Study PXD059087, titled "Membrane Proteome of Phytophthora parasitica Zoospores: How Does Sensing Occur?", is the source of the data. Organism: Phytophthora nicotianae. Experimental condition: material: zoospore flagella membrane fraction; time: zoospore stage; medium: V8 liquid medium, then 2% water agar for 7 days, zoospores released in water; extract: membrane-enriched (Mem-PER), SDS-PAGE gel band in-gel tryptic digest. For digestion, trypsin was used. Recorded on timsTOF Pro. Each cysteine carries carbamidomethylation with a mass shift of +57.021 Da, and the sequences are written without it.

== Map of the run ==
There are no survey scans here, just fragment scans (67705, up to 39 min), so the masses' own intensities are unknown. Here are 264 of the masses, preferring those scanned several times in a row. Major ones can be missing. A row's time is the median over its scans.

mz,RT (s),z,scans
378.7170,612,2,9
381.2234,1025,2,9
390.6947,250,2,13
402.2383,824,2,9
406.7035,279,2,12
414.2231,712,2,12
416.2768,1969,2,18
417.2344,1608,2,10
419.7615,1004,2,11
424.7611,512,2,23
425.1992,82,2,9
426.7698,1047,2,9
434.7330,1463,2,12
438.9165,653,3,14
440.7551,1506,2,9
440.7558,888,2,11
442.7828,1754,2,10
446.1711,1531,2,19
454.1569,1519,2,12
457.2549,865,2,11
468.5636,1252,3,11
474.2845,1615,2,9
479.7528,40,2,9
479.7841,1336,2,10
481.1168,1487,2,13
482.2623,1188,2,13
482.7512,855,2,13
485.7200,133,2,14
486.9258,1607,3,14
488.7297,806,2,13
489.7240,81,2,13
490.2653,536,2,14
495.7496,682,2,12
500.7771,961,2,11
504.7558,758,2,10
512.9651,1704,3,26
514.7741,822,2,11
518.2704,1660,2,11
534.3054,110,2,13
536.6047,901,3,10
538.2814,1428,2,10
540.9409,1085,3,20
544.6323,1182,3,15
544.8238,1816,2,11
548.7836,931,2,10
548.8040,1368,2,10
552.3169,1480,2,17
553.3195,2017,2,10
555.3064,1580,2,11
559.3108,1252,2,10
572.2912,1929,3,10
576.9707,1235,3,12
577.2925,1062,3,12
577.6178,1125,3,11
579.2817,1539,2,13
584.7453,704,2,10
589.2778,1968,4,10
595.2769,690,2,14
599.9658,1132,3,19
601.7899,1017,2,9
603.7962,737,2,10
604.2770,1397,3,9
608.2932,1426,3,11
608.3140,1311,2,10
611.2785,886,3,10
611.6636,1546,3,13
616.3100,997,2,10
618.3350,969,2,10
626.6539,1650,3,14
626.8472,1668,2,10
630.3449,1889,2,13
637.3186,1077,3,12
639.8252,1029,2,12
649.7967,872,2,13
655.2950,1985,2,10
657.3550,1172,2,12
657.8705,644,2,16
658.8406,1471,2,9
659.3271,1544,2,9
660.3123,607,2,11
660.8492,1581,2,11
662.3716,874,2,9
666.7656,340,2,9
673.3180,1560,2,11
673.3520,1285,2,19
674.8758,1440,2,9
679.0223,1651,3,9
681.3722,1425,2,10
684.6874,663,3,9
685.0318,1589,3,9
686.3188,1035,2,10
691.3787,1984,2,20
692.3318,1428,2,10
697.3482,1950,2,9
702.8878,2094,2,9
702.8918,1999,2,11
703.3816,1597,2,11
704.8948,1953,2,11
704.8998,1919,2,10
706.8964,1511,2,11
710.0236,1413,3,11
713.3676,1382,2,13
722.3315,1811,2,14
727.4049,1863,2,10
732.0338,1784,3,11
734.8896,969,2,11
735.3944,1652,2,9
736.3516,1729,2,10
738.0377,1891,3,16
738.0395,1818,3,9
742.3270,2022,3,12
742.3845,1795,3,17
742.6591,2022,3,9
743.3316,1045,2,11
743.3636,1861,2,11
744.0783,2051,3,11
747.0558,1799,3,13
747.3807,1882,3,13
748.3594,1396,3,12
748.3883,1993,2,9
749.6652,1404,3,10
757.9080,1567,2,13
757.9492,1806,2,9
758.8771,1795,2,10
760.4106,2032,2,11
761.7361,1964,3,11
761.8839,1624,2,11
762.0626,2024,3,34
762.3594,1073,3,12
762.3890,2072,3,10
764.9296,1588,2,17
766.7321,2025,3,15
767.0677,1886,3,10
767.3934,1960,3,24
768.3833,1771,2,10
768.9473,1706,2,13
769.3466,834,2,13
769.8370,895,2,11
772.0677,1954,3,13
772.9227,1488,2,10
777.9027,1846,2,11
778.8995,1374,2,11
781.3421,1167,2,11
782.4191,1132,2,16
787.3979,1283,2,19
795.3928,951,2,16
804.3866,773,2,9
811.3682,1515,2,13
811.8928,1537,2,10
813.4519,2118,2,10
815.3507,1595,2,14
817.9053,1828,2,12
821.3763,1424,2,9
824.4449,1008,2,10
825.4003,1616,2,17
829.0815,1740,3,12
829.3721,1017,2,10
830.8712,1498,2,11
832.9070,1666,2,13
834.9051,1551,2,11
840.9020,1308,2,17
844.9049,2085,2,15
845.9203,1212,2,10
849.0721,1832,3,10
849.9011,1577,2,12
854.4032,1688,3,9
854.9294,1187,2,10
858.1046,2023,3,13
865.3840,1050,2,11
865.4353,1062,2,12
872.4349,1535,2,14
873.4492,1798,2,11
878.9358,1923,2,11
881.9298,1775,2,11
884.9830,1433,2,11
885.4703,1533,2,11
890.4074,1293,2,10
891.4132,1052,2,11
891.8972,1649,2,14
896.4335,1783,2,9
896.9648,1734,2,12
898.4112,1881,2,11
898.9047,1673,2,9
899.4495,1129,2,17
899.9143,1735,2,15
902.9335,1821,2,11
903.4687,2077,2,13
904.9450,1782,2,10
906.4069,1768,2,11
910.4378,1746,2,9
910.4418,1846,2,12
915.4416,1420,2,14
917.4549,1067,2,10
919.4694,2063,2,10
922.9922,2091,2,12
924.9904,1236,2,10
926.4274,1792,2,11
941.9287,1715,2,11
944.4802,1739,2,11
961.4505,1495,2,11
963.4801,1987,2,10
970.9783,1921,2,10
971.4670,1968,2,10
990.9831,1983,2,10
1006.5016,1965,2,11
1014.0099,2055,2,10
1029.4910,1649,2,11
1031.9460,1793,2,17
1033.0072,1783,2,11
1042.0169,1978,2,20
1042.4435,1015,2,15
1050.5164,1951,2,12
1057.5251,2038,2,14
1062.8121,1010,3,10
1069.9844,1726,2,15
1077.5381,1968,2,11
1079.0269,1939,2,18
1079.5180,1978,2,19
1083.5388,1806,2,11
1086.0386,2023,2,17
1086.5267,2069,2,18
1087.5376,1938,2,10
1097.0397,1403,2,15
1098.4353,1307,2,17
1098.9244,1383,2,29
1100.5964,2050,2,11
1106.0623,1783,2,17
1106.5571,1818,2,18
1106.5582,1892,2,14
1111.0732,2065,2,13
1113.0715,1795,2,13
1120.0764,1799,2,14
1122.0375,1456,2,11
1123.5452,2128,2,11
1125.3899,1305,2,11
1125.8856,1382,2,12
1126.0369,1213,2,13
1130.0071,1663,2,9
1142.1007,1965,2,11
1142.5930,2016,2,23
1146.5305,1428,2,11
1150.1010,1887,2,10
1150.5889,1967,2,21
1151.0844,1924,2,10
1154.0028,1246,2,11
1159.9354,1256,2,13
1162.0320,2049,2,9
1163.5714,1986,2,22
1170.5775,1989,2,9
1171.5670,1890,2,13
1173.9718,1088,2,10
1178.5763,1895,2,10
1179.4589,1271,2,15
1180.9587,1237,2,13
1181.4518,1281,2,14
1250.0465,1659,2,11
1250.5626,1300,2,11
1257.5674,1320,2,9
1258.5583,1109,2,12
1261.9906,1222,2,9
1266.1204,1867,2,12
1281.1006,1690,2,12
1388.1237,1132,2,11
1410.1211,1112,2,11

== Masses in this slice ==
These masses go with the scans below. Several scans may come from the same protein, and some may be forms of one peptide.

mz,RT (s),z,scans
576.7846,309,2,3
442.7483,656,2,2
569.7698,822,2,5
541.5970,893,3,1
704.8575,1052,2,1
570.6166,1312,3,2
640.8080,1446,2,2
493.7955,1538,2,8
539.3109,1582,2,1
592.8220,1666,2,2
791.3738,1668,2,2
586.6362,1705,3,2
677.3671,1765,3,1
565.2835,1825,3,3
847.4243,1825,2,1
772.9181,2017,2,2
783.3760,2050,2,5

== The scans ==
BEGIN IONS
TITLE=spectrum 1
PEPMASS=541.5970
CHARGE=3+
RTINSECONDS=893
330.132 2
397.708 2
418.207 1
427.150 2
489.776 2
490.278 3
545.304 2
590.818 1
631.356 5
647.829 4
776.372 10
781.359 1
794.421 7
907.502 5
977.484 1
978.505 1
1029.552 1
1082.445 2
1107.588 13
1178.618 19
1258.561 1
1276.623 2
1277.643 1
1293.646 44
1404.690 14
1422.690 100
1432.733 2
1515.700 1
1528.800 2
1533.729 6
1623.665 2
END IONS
Peak annotations: b(3) = 330.13, y(7)^2 = 397.71, y(4) = 418.21, b(4)-H2O = 427.15, y(9)^2 = 489.78, y(6) = 631.36, y(14)^2 = 776.37, y(7) = 794.42, y(8) = 907.50, y(10) = 1107.59, y(11) = 1178.62, y(12)-NH3 = 1276.62, y(12) = 1293.65, y(13)-H2O = 1404.69, y(13) = 1422.69, y(14)-H2O = 1533.73
Best hit: AEEDAEALYK[Methyl]AGEGR
Reliability: likely
Close rivals: none found
Protein: Annexin (L914_10657, W2N676), if the peptide is right

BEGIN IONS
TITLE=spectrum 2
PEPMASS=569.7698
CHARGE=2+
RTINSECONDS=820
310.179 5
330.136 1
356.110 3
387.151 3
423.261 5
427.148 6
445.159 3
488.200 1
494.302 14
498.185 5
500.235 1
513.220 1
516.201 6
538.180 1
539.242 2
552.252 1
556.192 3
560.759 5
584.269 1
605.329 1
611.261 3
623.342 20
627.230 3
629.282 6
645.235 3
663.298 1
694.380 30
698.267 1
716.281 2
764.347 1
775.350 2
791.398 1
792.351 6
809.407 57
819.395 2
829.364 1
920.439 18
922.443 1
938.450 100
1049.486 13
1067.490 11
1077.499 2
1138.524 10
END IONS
Peak annotations: y(2) = 310.18, b(3) = 330.14, int DAEA = 387.15, y(3) = 423.26, b(4)-H2O = 427.15, b(4) = 445.16, a(5) = 488.20, y(4) = 494.30, b(5)-H2O = 498.19, b(5) = 516.20, precursor-H2O^2 = 560.76, y(5)-H2O = 605.33, y(5) = 623.34, b(6)-H2O = 627.23, b(6) = 645.24, y(6) = 694.38, b(7)-H2O = 698.27, b(7) = 716.28, y(7)-H2O = 791.40, y(7) = 809.41, b(8) = 829.36, y(8)-H2O = 920.44, y(8) = 938.45, y(9)-H2O = 1049.49, y(9) = 1067.49, precursor = 1138.52
Best hit: AEEDAEALYK
Reliability: near certain
Close rivals: none found
Protein: Annexin (L914_10657, W2N676)

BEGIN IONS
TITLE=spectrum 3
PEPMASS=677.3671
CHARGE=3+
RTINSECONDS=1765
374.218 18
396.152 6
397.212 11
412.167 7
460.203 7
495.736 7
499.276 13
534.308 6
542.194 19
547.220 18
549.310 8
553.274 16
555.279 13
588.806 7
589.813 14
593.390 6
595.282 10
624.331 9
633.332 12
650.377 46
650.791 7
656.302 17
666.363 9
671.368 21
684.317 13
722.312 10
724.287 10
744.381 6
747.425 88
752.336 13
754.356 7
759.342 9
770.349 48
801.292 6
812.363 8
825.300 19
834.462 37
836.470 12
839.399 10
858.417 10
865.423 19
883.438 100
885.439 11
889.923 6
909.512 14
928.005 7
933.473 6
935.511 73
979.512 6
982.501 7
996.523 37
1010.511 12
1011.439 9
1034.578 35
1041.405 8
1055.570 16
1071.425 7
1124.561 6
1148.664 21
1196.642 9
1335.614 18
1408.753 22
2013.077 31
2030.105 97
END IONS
Peak annotations: y(6)^2 = 374.22, b(3) = 396.15, b(10)-H2O^2 = 589.81, b(11)-H2O^2 = 633.33, y(5) = 650.38, b(5) = 656.30, precursor-H2O^3 = 671.37, y(6) = 747.43, b(6)-H2O = 752.34, b(6) = 770.35, y(7) = 834.46, b(7)-H2O = 865.42, b(7) = 883.44, y(8) = 935.51, b(8) = 996.52, y(9) = 1034.58, b(10) = 1196.64
Best hit: EHEFINILVTSPPQHLR
Reliability: near certain
Close rivals: none found
Protein: Annexin (L914_10657, W2N676)

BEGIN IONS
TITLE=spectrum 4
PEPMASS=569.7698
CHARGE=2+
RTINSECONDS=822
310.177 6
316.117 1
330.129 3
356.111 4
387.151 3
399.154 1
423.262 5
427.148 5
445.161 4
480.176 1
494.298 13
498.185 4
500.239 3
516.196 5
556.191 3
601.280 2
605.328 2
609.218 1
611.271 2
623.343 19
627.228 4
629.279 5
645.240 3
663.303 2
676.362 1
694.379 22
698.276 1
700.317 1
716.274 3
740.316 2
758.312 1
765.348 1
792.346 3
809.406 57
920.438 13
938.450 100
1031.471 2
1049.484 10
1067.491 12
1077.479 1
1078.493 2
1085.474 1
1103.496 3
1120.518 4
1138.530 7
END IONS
The same precursor as scan 2 and at about the same time. Recurring here: scan 2's y(2), y(3), y(4), y(5), y(6), y(7), y(8) and y(9).
Peak annotations: y(2) = 310.18, int EDA = 316.12, b(3) = 330.13, int DAEA = 387.15, y(3) = 423.26, b(4)-H2O = 427.15, b(4) = 445.16, y(4) = 494.30, b(5)-H2O = 498.19, b(5) = 516.20, y(5)-H2O = 605.33, y(5) = 623.34, b(6)-H2O = 627.23, b(6) = 645.24, y(6)-H2O = 676.36, y(6) = 694.38, b(7) = 716.27, y(7) = 809.41, y(8)-H2O = 920.44, y(8) = 938.45, y(9)-H2O = 1049.48, y(9) = 1067.49, precursor = 1138.53
Best hit: AEEDAEALYK
Reliability: near certain
Close rivals: none found
Protein: Annexin (L914_10657, W2N676)

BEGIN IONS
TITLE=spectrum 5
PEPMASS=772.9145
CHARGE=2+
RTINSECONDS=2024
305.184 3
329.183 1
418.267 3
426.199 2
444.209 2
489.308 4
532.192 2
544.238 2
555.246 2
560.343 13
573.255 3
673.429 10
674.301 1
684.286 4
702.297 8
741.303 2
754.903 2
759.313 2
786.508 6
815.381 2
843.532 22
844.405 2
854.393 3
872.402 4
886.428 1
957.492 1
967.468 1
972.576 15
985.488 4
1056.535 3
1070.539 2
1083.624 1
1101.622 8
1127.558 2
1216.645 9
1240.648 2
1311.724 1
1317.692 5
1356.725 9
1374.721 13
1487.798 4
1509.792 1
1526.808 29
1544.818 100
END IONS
Peak annotations: y(3) = 305.18, b(4) = 329.18, y(4) = 418.27, b(5)-H2O = 426.20, b(5) = 444.21, y(5) = 489.31, b(6)-H2O = 555.25, y(6) = 560.34, b(6) = 573.26, y(7) = 673.43, a(7) = 674.30, b(7)-H2O = 684.29, b(7) = 702.30, b(8)-H2O = 741.30, b(8) = 759.31, y(8) = 786.51, y(9) = 843.53, a(9) = 844.41, b(9)-H2O = 854.39, b(9) = 872.40, a(10) = 957.49, b(10)-H2O = 967.47, y(10) = 972.58, b(10) = 985.49, b(11) = 1056.54, y(11) = 1101.62, b(12) = 1127.56, y(12) = 1216.65, b(13) = 1240.65, y(13) = 1317.69, y(14) = 1374.72, y(15) = 1487.80, precursor = 1544.82
Best hit: GLGTDEEGLIAALGTK
Reliability: near certain
Close rivals: none found
Protein: Annexin (L914_10657, W2N676)

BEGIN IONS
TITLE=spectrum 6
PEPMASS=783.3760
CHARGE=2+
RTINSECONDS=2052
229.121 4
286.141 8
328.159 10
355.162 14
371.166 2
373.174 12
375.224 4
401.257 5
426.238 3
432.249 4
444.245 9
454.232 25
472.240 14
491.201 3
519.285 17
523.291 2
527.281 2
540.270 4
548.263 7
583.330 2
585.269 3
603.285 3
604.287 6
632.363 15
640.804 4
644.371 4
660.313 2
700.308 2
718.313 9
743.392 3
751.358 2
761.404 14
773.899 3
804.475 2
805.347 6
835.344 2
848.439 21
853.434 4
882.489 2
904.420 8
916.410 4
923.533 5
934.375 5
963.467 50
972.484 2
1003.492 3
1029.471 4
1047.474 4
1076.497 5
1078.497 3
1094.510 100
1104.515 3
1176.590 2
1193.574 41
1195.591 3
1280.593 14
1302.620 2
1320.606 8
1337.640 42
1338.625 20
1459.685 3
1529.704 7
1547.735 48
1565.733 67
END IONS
Peak annotations: b(2) = 229.12, b(3) = 286.14, b(4)-H2O = 355.16, b(4) = 373.17, y(3) = 375.22, y(4) = 432.25, a(5) = 444.25, b(5)-H2O = 454.23, b(5) = 472.24, y(5) = 519.29, b(6)-H2O = 585.27, b(6) = 603.29, y(6) = 632.36, y(12)^2 = 640.80, y(13)-H2O^2 = 660.31, b(7)-H2O = 700.31, b(7) = 718.31, y(7)-H2O = 743.39, y(7) = 761.40, b(8) = 805.35, y(8) = 848.44, b(9) = 934.38, y(9) = 963.47, b(10)-H2O = 1029.47, b(10) = 1047.47, y(10)-H2O = 1076.50, y(10) = 1094.51, y(11) = 1193.57, y(12) = 1280.59, y(13)-NH3 = 1320.61, y(13) = 1337.64, precursor = 1565.73
Best hit: DLGSVMDSELSGDLK
Reliability: near certain
Close rivals: none found
Protein: Annexin (L914_10657, W2N676)

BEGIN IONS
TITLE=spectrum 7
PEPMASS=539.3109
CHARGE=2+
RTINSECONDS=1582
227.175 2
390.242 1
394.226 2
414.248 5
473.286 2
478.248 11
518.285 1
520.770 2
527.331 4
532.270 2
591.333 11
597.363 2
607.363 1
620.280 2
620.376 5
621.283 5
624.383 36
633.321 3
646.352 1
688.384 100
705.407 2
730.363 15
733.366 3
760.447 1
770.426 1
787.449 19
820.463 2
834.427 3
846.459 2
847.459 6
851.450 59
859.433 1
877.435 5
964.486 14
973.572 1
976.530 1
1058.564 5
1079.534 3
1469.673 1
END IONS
Peak annotations: b(2) = 227.18, b(3) = 390.24, y(4)-CH4SO = 414.25, y(4) = 478.25, y(5)-CH4SO = 527.33, y(5) = 591.33, y(6)-CH4SO = 624.38, y(6) = 688.38, y(7)-CH4SO = 787.45, y(7)-NH3 = 834.43, y(7) = 851.45
Best hit: LIYPIVM[Oxidation]GR
Reliability: near certain
Close rivals: none found
Protein: Annexin (L914_10657, W2N676)

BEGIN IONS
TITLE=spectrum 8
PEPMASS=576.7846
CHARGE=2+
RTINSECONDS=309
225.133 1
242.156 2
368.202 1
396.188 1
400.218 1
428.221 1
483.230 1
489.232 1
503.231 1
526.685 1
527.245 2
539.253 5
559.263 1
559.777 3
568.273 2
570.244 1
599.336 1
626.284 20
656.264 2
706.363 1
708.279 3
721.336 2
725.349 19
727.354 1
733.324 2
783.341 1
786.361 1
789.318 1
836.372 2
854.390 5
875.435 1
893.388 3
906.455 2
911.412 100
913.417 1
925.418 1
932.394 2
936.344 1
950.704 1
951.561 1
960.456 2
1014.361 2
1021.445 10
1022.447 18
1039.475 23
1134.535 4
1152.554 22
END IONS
Peak annotations: a(4) = 400.22, b(4) = 428.22, y(5) = 539.25, precursor-NH3^2 = 568.27, y(6) = 626.28, y(7) = 725.35, b(8) = 786.36, y(8)-H2O = 836.37, y(8) = 854.39, y(9)-H2O = 893.39, y(9) = 911.41, b(9)-NH3 = 932.39, y(10)-H2O = 1021.45, y(10)-NH3 = 1022.45, y(10) = 1039.48, precursor = 1152.55
Best hit: IQGEVSGDYGK
Reliability: near certain
Close rivals: none found
Protein: Annexin (L914_10657, W2N676)

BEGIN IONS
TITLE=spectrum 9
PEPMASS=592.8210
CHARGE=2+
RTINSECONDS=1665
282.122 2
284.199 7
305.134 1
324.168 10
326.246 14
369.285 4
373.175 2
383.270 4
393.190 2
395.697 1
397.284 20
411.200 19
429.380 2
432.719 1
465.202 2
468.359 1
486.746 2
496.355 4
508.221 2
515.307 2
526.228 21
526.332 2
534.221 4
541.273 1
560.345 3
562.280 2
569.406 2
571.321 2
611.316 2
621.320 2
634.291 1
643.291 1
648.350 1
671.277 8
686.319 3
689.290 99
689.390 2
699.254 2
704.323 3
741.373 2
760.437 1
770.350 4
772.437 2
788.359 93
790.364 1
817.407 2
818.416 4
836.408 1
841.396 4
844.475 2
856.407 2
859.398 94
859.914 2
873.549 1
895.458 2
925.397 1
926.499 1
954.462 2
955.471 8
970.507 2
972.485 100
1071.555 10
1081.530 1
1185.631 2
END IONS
Peak annotations: int VLA = 284.20, y(3) = 324.17, b(3) = 326.25, a(4) = 369.29, int VLAV = 383.27, y(4)-H2O = 393.19, b(4) = 397.28, y(4) = 411.20, int VYDS = 465.20, a(5) = 468.36, y(9)^2 = 486.75, b(5) = 496.36, y(5)-H2O = 508.22, y(5) = 526.23, y(6)-H2O = 671.28, y(6) = 689.29, y(7)-H2O = 770.35, y(7) = 788.36, y(8)-H2O = 841.40, y(8) = 859.40, y(9)-H2O = 954.46, y(9) = 972.49, y(10) = 1071.56
Best hit: LVLAVYDSPAH
Reliability: near certain
Close rivals: none found
Protein: Annexin (L914_10657, W2N676)

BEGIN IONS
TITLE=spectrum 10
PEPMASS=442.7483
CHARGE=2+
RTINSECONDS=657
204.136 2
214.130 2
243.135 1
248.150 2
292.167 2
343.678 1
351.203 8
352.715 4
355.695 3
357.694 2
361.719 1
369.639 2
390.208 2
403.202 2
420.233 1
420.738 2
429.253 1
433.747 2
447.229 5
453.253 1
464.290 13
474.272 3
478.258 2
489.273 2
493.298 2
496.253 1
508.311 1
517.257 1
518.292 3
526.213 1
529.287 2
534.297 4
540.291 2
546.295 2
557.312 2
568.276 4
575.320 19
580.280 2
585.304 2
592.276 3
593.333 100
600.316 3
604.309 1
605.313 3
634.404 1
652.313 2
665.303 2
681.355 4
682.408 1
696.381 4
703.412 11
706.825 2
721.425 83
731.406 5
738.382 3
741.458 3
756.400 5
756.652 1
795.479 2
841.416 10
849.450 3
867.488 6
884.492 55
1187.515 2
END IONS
Peak annotations: y(2) = 204.14, int EL = 243.14, b(2) = 292.17, y(3) = 351.20, b(3)-H2O = 403.20, precursor-H2O^2 = 433.75, int ELFG = 447.23, y(4) = 464.29, b(4)-NH3 = 517.26, b(4) = 534.30, y(5)-H2O = 575.32, y(5) = 593.33, b(5) = 681.36, y(6)-H2O = 703.41, y(6) = 721.43, b(6) = 738.38, precursor = 884.49
Best hit: YKELFGK
Reliability: near certain
Close rivals: none found
Protein: Annexin (L914_10657, W2N676)

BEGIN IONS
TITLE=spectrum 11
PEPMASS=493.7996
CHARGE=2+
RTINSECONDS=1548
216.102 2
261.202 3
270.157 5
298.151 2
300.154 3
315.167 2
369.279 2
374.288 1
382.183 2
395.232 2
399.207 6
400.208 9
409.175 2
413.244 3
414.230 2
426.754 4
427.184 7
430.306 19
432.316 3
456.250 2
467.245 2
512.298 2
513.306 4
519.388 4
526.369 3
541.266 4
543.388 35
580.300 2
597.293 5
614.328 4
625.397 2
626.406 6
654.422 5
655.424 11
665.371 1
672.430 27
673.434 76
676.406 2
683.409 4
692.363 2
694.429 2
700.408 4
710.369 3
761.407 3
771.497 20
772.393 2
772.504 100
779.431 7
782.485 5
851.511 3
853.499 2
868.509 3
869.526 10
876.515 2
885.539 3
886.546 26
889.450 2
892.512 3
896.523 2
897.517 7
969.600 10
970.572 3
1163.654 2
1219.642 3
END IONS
Peak annotations: b(2) = 216.10, int EIG = 300.15, b(3) = 315.17, b(4)-NH3 = 427.18, y(4) = 430.31, int NVEI = 456.25, y(5)-NH3 = 526.37, y(5) = 543.39, b(6)-NH3 = 597.29, y(6)-H2O = 654.42, y(6) = 672.43, b(7)-NH3 = 710.37, y(7) = 771.50, y(8)-NH3 = 868.51, y(8) = 885.54
Best hit: TNVEIGILK
Reliability: near certain
Close rivals: none found
Protein: Annexin (L914_10657, W2N676)

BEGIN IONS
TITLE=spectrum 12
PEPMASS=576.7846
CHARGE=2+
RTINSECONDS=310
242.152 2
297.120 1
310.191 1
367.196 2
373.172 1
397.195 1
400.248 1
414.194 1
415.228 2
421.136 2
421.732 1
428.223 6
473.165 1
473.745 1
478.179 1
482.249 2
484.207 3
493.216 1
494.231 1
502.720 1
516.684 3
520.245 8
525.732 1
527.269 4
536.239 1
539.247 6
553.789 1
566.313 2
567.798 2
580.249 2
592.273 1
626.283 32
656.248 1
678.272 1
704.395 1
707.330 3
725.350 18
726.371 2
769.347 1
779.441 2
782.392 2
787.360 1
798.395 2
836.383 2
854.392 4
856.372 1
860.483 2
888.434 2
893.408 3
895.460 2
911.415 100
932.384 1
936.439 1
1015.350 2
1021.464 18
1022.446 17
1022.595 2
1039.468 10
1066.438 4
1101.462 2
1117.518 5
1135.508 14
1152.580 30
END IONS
Same precursor as scan 8 and at about the same time. Shared peaks include that scan's y(5), y(6), y(7), y(8), y(9) and y(10).
Peak annotations: b(2) = 242.15, y(3) = 367.20, int GEVS = 373.17, y(10)^2 = 520.25, y(5) = 539.25, y(6) = 626.28, y(7)-H2O = 707.33, y(7) = 725.35, b(8)-NH3 = 769.35, y(8)-H2O = 836.38, y(8) = 854.39, y(9)-H2O = 893.41, y(9) = 911.42, y(10)-H2O = 1021.46, y(10)-NH3 = 1022.45, y(10) = 1039.47
Best hit: IQGEVSGDYGK
Reliability: near certain
Close rivals: none found
Protein: Annexin (L914_10657, W2N676)

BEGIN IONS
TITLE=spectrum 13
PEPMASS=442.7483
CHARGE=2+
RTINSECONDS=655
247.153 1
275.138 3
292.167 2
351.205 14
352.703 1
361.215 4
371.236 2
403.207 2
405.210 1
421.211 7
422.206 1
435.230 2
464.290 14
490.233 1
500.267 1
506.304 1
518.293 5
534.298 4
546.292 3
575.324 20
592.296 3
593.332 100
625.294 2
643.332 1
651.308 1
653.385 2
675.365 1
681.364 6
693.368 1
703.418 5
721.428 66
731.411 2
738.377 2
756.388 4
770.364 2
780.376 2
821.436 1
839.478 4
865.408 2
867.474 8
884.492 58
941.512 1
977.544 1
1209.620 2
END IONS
Same precursor as scan 10 and at about the same time. The peaks in common include that scan's b(2), b(4), b(5), y(3), y(4), y(5) and y(6).
Peak annotations: b(2)-NH3 = 275.14, b(2) = 292.17, y(3) = 351.21, y(6)-NH3^2 = 352.70, y(6)^2 = 361.22, b(3) = 421.21, y(4) = 464.29, b(4) = 534.30, y(5)-H2O = 575.32, y(5) = 593.33, b(5) = 681.36, y(6)-H2O = 703.42, y(6) = 721.43, precursor = 884.49
Best hit: YKELFGK
Reliability: near certain
Close rivals: none found
Protein: Annexin (L914_10657, W2N676)

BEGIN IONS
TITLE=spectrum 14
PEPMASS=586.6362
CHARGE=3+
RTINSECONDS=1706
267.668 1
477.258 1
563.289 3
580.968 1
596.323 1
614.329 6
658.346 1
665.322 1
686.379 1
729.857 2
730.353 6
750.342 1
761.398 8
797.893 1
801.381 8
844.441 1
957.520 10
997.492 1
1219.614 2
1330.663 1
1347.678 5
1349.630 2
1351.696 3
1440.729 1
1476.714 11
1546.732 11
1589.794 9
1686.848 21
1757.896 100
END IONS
Peak annotations: precursor-NH3^3 = 580.97, y(5)-H2O = 596.32, y(5) = 614.33, y(12)-H2O^2 = 729.86, y(12)-NH3^2 = 730.35, y(6) = 761.40, b(14)-NH3^2 = 797.89, b(7) = 801.38, y(8) = 957.52, b(9) = 997.49, y(10) = 1219.61, y(11)-NH3 = 1330.66, y(11) = 1347.68, y(12) = 1476.71, y(13) = 1589.79, y(14) = 1686.85, precursor = 1757.90
Best hit: APLEQFDPVFHTTQK
Reliability: near certain
Close rivals: none found
Protein: Annexin (L914_10657, W2N676)

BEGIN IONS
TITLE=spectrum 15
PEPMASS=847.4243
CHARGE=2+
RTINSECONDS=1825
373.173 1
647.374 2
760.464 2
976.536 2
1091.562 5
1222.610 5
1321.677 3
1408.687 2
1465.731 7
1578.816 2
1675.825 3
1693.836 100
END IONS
Against scan 6, this peptide measures about 128.10 Da heavier. Shared peaks include scan 6's b(4). Shifted by that mass: that scan's y(5) to 647.37 (y(6) here), y(6) to 760.46 (y(7) here), y(8) to 976.54 (y(9) here), y(9) to 1091.56 (y(10) here), y(10) to 1222.61 (y(11) here).
Peak annotations: b(4) = 373.17, y(6) = 647.37, y(7) = 760.46, y(9) = 976.54, y(10) = 1091.56, y(11) = 1222.61, y(12) = 1321.68, y(13) = 1408.69, y(14) = 1465.73, y(15) = 1578.82, precursor = 1693.84
Best hit: DLGSVMDSELSGDLKK
Reliability: near certain
Close rivals: none found
Protein: Annexin (L914_10657, W2N676)

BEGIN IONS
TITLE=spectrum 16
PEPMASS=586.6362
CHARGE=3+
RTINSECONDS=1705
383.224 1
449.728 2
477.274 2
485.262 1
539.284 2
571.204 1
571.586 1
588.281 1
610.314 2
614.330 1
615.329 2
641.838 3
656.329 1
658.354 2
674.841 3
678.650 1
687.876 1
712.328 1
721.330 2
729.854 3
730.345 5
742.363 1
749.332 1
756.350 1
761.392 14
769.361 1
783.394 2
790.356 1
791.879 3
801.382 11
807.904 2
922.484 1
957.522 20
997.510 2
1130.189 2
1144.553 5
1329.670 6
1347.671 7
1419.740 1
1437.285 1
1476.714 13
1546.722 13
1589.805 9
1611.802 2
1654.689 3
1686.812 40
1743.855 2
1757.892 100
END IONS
The same precursor as scan 14 and at about the same time. The peaks in common include that scan's b(7), b(9), y(5), y(6), y(8), y(11), y(12) and y(13).
Peak annotations: y(4) = 477.27, b(5) = 539.28, y(10)^2 = 610.31, y(5) = 614.33, y(12)-H2O^2 = 729.85, y(12)-NH3^2 = 730.35, b(13)^2 = 742.36, y(6) = 761.39, b(7) = 801.38, y(8) = 957.52, b(9) = 997.51, b(10) = 1144.55, y(11)-H2O = 1329.67, y(11) = 1347.67, y(12) = 1476.71, y(13) = 1589.81, b(14) = 1611.80, precursor = 1757.89
Best hit: APLEQFDPVFHTTQK
Reliability: near certain
Close rivals: none found
Protein: Annexin (L914_10657, W2N676)

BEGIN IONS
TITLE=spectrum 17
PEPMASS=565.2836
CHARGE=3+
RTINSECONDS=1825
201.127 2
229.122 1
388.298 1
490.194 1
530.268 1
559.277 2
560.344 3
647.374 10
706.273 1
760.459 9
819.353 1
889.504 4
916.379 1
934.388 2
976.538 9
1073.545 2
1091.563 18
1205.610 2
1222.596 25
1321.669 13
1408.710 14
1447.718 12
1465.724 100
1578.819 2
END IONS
The same neutral mass as scan 15, at another charge and at about the same time. The peaks in common include scan 15's y(7), y(9), y(10), y(11), y(12), y(13), y(14) and y(15).
Peak annotations: a(2) = 201.13, b(2) = 229.12, y(3) = 388.30, precursor-H2O^3 = 559.28, y(5) = 560.34, y(6) = 647.37, y(7) = 760.46, y(8) = 889.50, b(9)-H2O = 916.38, b(9) = 934.39, y(9) = 976.54, y(10)-H2O = 1073.55, y(10) = 1091.56, y(11) = 1222.60, y(12) = 1321.67, y(13) = 1408.71, y(14)-H2O = 1447.72, y(14) = 1465.72, y(15) = 1578.82
Best hit: DLGSVMDSELSGDLKK
Reliability: near certain
Close rivals: none found
Protein: Annexin (L914_10657, W2N676)

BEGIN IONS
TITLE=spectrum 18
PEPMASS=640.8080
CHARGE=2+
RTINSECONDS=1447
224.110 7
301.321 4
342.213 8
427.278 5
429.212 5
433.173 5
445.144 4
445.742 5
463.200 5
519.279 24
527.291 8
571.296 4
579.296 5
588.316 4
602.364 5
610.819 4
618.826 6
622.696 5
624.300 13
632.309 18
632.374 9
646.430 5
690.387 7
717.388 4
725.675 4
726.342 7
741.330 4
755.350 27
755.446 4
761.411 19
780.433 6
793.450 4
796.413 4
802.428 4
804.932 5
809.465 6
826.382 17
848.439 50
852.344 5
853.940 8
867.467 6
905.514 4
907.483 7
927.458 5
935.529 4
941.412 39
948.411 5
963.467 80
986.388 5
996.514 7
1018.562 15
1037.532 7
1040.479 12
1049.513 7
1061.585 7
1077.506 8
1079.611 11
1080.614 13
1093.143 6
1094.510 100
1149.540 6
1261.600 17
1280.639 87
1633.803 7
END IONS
Compared with scan 6, the neutral mass is about 285.14 Da lighter. The peaks in common include that scan's y(5), y(7), y(8), y(9) and y(10). Moved by the same mass: scan 6's b(7) to 433.17 (b(4) here).
Peak annotations: b(4) = 433.17, y(5) = 519.28, y(7) = 761.41, y(8) = 848.44, y(9) = 963.47, y(10) = 1094.51
Best hit: SVMDSELSGDLK
Reliability: very likely
Close rivals: none found
Protein: Annexin (L914_10657, W2N676)

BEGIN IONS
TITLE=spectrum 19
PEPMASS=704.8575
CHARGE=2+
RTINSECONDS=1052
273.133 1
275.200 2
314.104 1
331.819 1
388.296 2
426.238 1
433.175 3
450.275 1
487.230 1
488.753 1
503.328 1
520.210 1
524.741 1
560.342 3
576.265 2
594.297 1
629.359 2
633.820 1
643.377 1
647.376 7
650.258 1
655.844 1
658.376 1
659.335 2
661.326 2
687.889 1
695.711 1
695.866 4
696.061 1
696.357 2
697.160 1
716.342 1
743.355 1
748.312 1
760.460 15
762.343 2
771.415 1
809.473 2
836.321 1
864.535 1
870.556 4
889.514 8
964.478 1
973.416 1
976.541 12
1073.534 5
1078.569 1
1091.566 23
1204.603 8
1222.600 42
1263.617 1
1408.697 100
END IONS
Relative to scan 18, this peptide measures about 128.10 Da heavier. The peaks in common include that scan's b(4). Shifted by that mass: that scan's y(5) to 647.38 (y(6) here), y(7) to 889.51 (y(8) here), y(8) to 976.54 (y(9) here), y(9) to 1091.57 (y(10) here), y(10) to 1222.60 (y(11) here).
Peak annotations: y(3) = 388.30, b(4) = 433.18, y(4) = 503.33, b(5) = 520.21, y(5) = 560.34, y(6)-H2O = 629.36, y(6) = 647.38, y(12)^2 = 661.33, precursor-NH3^2 = 696.36, y(7) = 760.46, b(7) = 762.34, y(8) = 889.51, y(9) = 976.54, y(10)-H2O = 1073.53, y(10) = 1091.57, y(11)-H2O = 1204.60, y(11) = 1222.60
Best hit: SVMDSELSGDLKK
Reliability: near certain
Close rivals: none found
Protein: Annexin (L914_10657, W2N676)

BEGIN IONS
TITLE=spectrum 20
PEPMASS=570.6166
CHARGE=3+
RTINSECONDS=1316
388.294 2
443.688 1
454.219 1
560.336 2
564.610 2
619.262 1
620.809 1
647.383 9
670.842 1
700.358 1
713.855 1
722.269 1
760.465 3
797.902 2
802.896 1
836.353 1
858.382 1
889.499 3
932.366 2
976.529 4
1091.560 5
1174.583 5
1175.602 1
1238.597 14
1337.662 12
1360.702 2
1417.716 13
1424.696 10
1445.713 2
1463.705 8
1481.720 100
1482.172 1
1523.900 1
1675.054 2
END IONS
Relative to scan 15, this peptide measures about 15.99 Da heavier. The peaks in common include that scan's y(6), y(7), y(9) and y(10). Shifted by that mass: that scan's y(11) to 1238.60, y(12) to 1337.66, y(13) to 1424.70, y(14) to 1481.72.
Peak annotations: y(3) = 388.29, y(5) = 560.34, precursor-H2O^3 = 564.61, y(6) = 647.38, y(7) = 760.47, y(15)^2 = 797.90, y(8) = 889.50, b(9)-H2O = 932.37, y(9) = 976.53, y(10) = 1091.56, y(11) = 1238.60, y(12) = 1337.66, y(13)-CH4SO = 1360.70, y(14)-CH4SO = 1417.72, y(13) = 1424.70, y(14)-H2O = 1463.71, y(14) = 1481.72
Best hit: DLGSVM[Oxidation]DSELSGDLKK
Reliability: near certain
Close rivals: none found
Protein: Annexin (L914_10657, W2N676)

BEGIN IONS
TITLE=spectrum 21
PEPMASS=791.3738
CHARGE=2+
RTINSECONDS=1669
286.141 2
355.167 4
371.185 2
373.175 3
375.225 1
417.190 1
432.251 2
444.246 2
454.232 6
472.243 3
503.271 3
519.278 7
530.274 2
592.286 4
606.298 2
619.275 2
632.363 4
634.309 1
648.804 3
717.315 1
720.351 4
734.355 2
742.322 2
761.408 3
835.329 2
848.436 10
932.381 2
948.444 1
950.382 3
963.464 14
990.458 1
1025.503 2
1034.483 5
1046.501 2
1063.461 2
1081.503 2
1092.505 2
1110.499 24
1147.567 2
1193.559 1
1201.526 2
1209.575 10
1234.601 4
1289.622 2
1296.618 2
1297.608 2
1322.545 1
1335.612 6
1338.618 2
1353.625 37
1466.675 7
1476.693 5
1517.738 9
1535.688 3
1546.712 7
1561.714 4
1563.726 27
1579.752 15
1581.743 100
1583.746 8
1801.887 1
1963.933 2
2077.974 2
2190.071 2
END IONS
Compared with scan 6, this peptide measures about 16.00 Da heavier. The peaks in common include that scan's b(5), y(3), y(4), y(5), y(6), y(7), y(8) and y(9). Moved by the same mass: scan 6's b(6) to 619.28, b(9) to 950.38, b(10) to 1063.46, y(10) to 1110.50, y(11) to 1209.58.
Peak annotations: b(3) = 286.14, b(4)-H2O = 355.17, b(4) = 373.18, y(3) = 375.23, y(4) = 432.25, a(5) = 444.25, b(5)-H2O = 454.23, b(5) = 472.24, y(5) = 519.28, b(6) = 619.28, y(6) = 632.36, y(12)^2 = 648.80, y(7) = 761.41, y(8) = 848.44, b(9)-H2O = 932.38, b(9) = 950.38, y(9) = 963.46, y(10)-CH4SO = 1046.50, b(10) = 1063.46, y(10)-H2O = 1092.51, y(10) = 1110.50, y(11) = 1209.58, y(13)-CH4SO = 1289.62, y(12) = 1296.62, b(13) = 1322.55, y(13)-H2O = 1335.61, y(13) = 1353.63, precursor = 1581.74
Best hit: DLGSVM[Oxidation]DSELSGDLK
Reliability: near certain
Close rivals: none found
Protein: Annexin (L914_10657, W2N676)
Looks chimeric with: M[Oxidation]SLSLWQQGTCVR, 2+, precursor 791.39. Ions: y(5) = 592.29, y(6) = 720.35, b(6) = 734.36, y(8) = 1034.48, y(9) = 1147.57, y(10) = 1234.60

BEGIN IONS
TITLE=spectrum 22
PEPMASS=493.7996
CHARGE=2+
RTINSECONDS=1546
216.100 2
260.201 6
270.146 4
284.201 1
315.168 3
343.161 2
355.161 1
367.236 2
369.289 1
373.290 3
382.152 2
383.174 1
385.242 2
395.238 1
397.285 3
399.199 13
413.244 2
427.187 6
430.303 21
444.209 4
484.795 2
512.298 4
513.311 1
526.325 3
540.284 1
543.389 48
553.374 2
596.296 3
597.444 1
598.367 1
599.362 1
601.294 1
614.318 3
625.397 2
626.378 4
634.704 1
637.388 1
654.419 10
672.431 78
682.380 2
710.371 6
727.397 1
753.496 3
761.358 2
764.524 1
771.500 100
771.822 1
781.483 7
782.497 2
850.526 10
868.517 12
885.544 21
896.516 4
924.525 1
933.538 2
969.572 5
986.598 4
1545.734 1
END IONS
The same precursor as scan 11 and at about the same time. Shared peaks include scan 11's b(2), b(3), y(4), y(5), y(6), y(7) and y(8).
Peak annotations: b(2) = 216.10, y(2) = 260.20, b(3) = 315.17, int NVE = 343.16, int IGIL = 397.29, int EIGI = 413.24, b(4)-NH3 = 427.19, y(4) = 430.30, b(4) = 444.21, precursor-H2O^2 = 484.80, y(5) = 543.39, b(6) = 614.32, y(6)-H2O = 654.42, y(6) = 672.43, b(7)-NH3 = 710.37, b(7) = 727.40, y(7)-H2O = 753.50, y(7) = 771.50, y(8)-NH3 = 868.52, y(8) = 885.54, precursor = 986.60
Best hit: TNVEIGILK
Reliability: near certain
Close rivals: none found
Protein: Annexin (L914_10657, W2N676)

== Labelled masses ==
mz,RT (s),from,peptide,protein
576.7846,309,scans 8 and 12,IQGEVSGDYGK,Annexin (W2N676)
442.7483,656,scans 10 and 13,YKELFGK,Annexin (W2N676)
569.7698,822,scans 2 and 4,AEEDAEALYK,Annexin (W2N676)
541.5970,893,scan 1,AEEDAEALYK[Methyl]AGEGR (uncertain),"Annexin (W2N676), if the peptide is right"
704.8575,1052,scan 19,SVMDSELSGDLKK,Annexin (W2N676)
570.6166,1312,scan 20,DLGSVM[Oxidation]DSELSGDLKK,Annexin (W2N676)
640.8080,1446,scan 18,SVMDSELSGDLK,Annexin (W2N676)
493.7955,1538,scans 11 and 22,TNVEIGILK,Annexin (W2N676)
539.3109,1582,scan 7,LIYPIVM[Oxidation]GR,Annexin (W2N676)
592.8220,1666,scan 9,LVLAVYDSPAH,Annexin (W2N676)
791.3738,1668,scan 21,DLGSVM[Oxidation]DSELSGDLK,Annexin (W2N676)
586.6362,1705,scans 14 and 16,APLEQFDPVFHTTQK,Annexin (W2N676)
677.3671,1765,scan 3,EHEFINILVTSPPQHLR,Annexin (W2N676)
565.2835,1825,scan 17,DLGSVMDSELSGDLKK,Annexin (W2N676)
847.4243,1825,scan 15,DLGSVMDSELSGDLKK,Annexin (W2N676)
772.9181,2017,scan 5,GLGTDEEGLIAALGTK,Annexin (W2N676)
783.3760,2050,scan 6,DLGSVMDSELSGDLK,Annexin (W2N676)

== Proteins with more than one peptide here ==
- Scans 2, 3, 4, 5, 6, 7, 8, 9, 10, 11, 12, 13, 14, 15, 16, 17, 18, 19, 20, 21 and 22: 13 peptides of Annexin (L914_10657, W2N676). These scans cover residues 46-61, 73-79, 125-142, 152-167, 175-199, 209-225 and 317-338 of its 338 residues. Scan 1 may belong here too.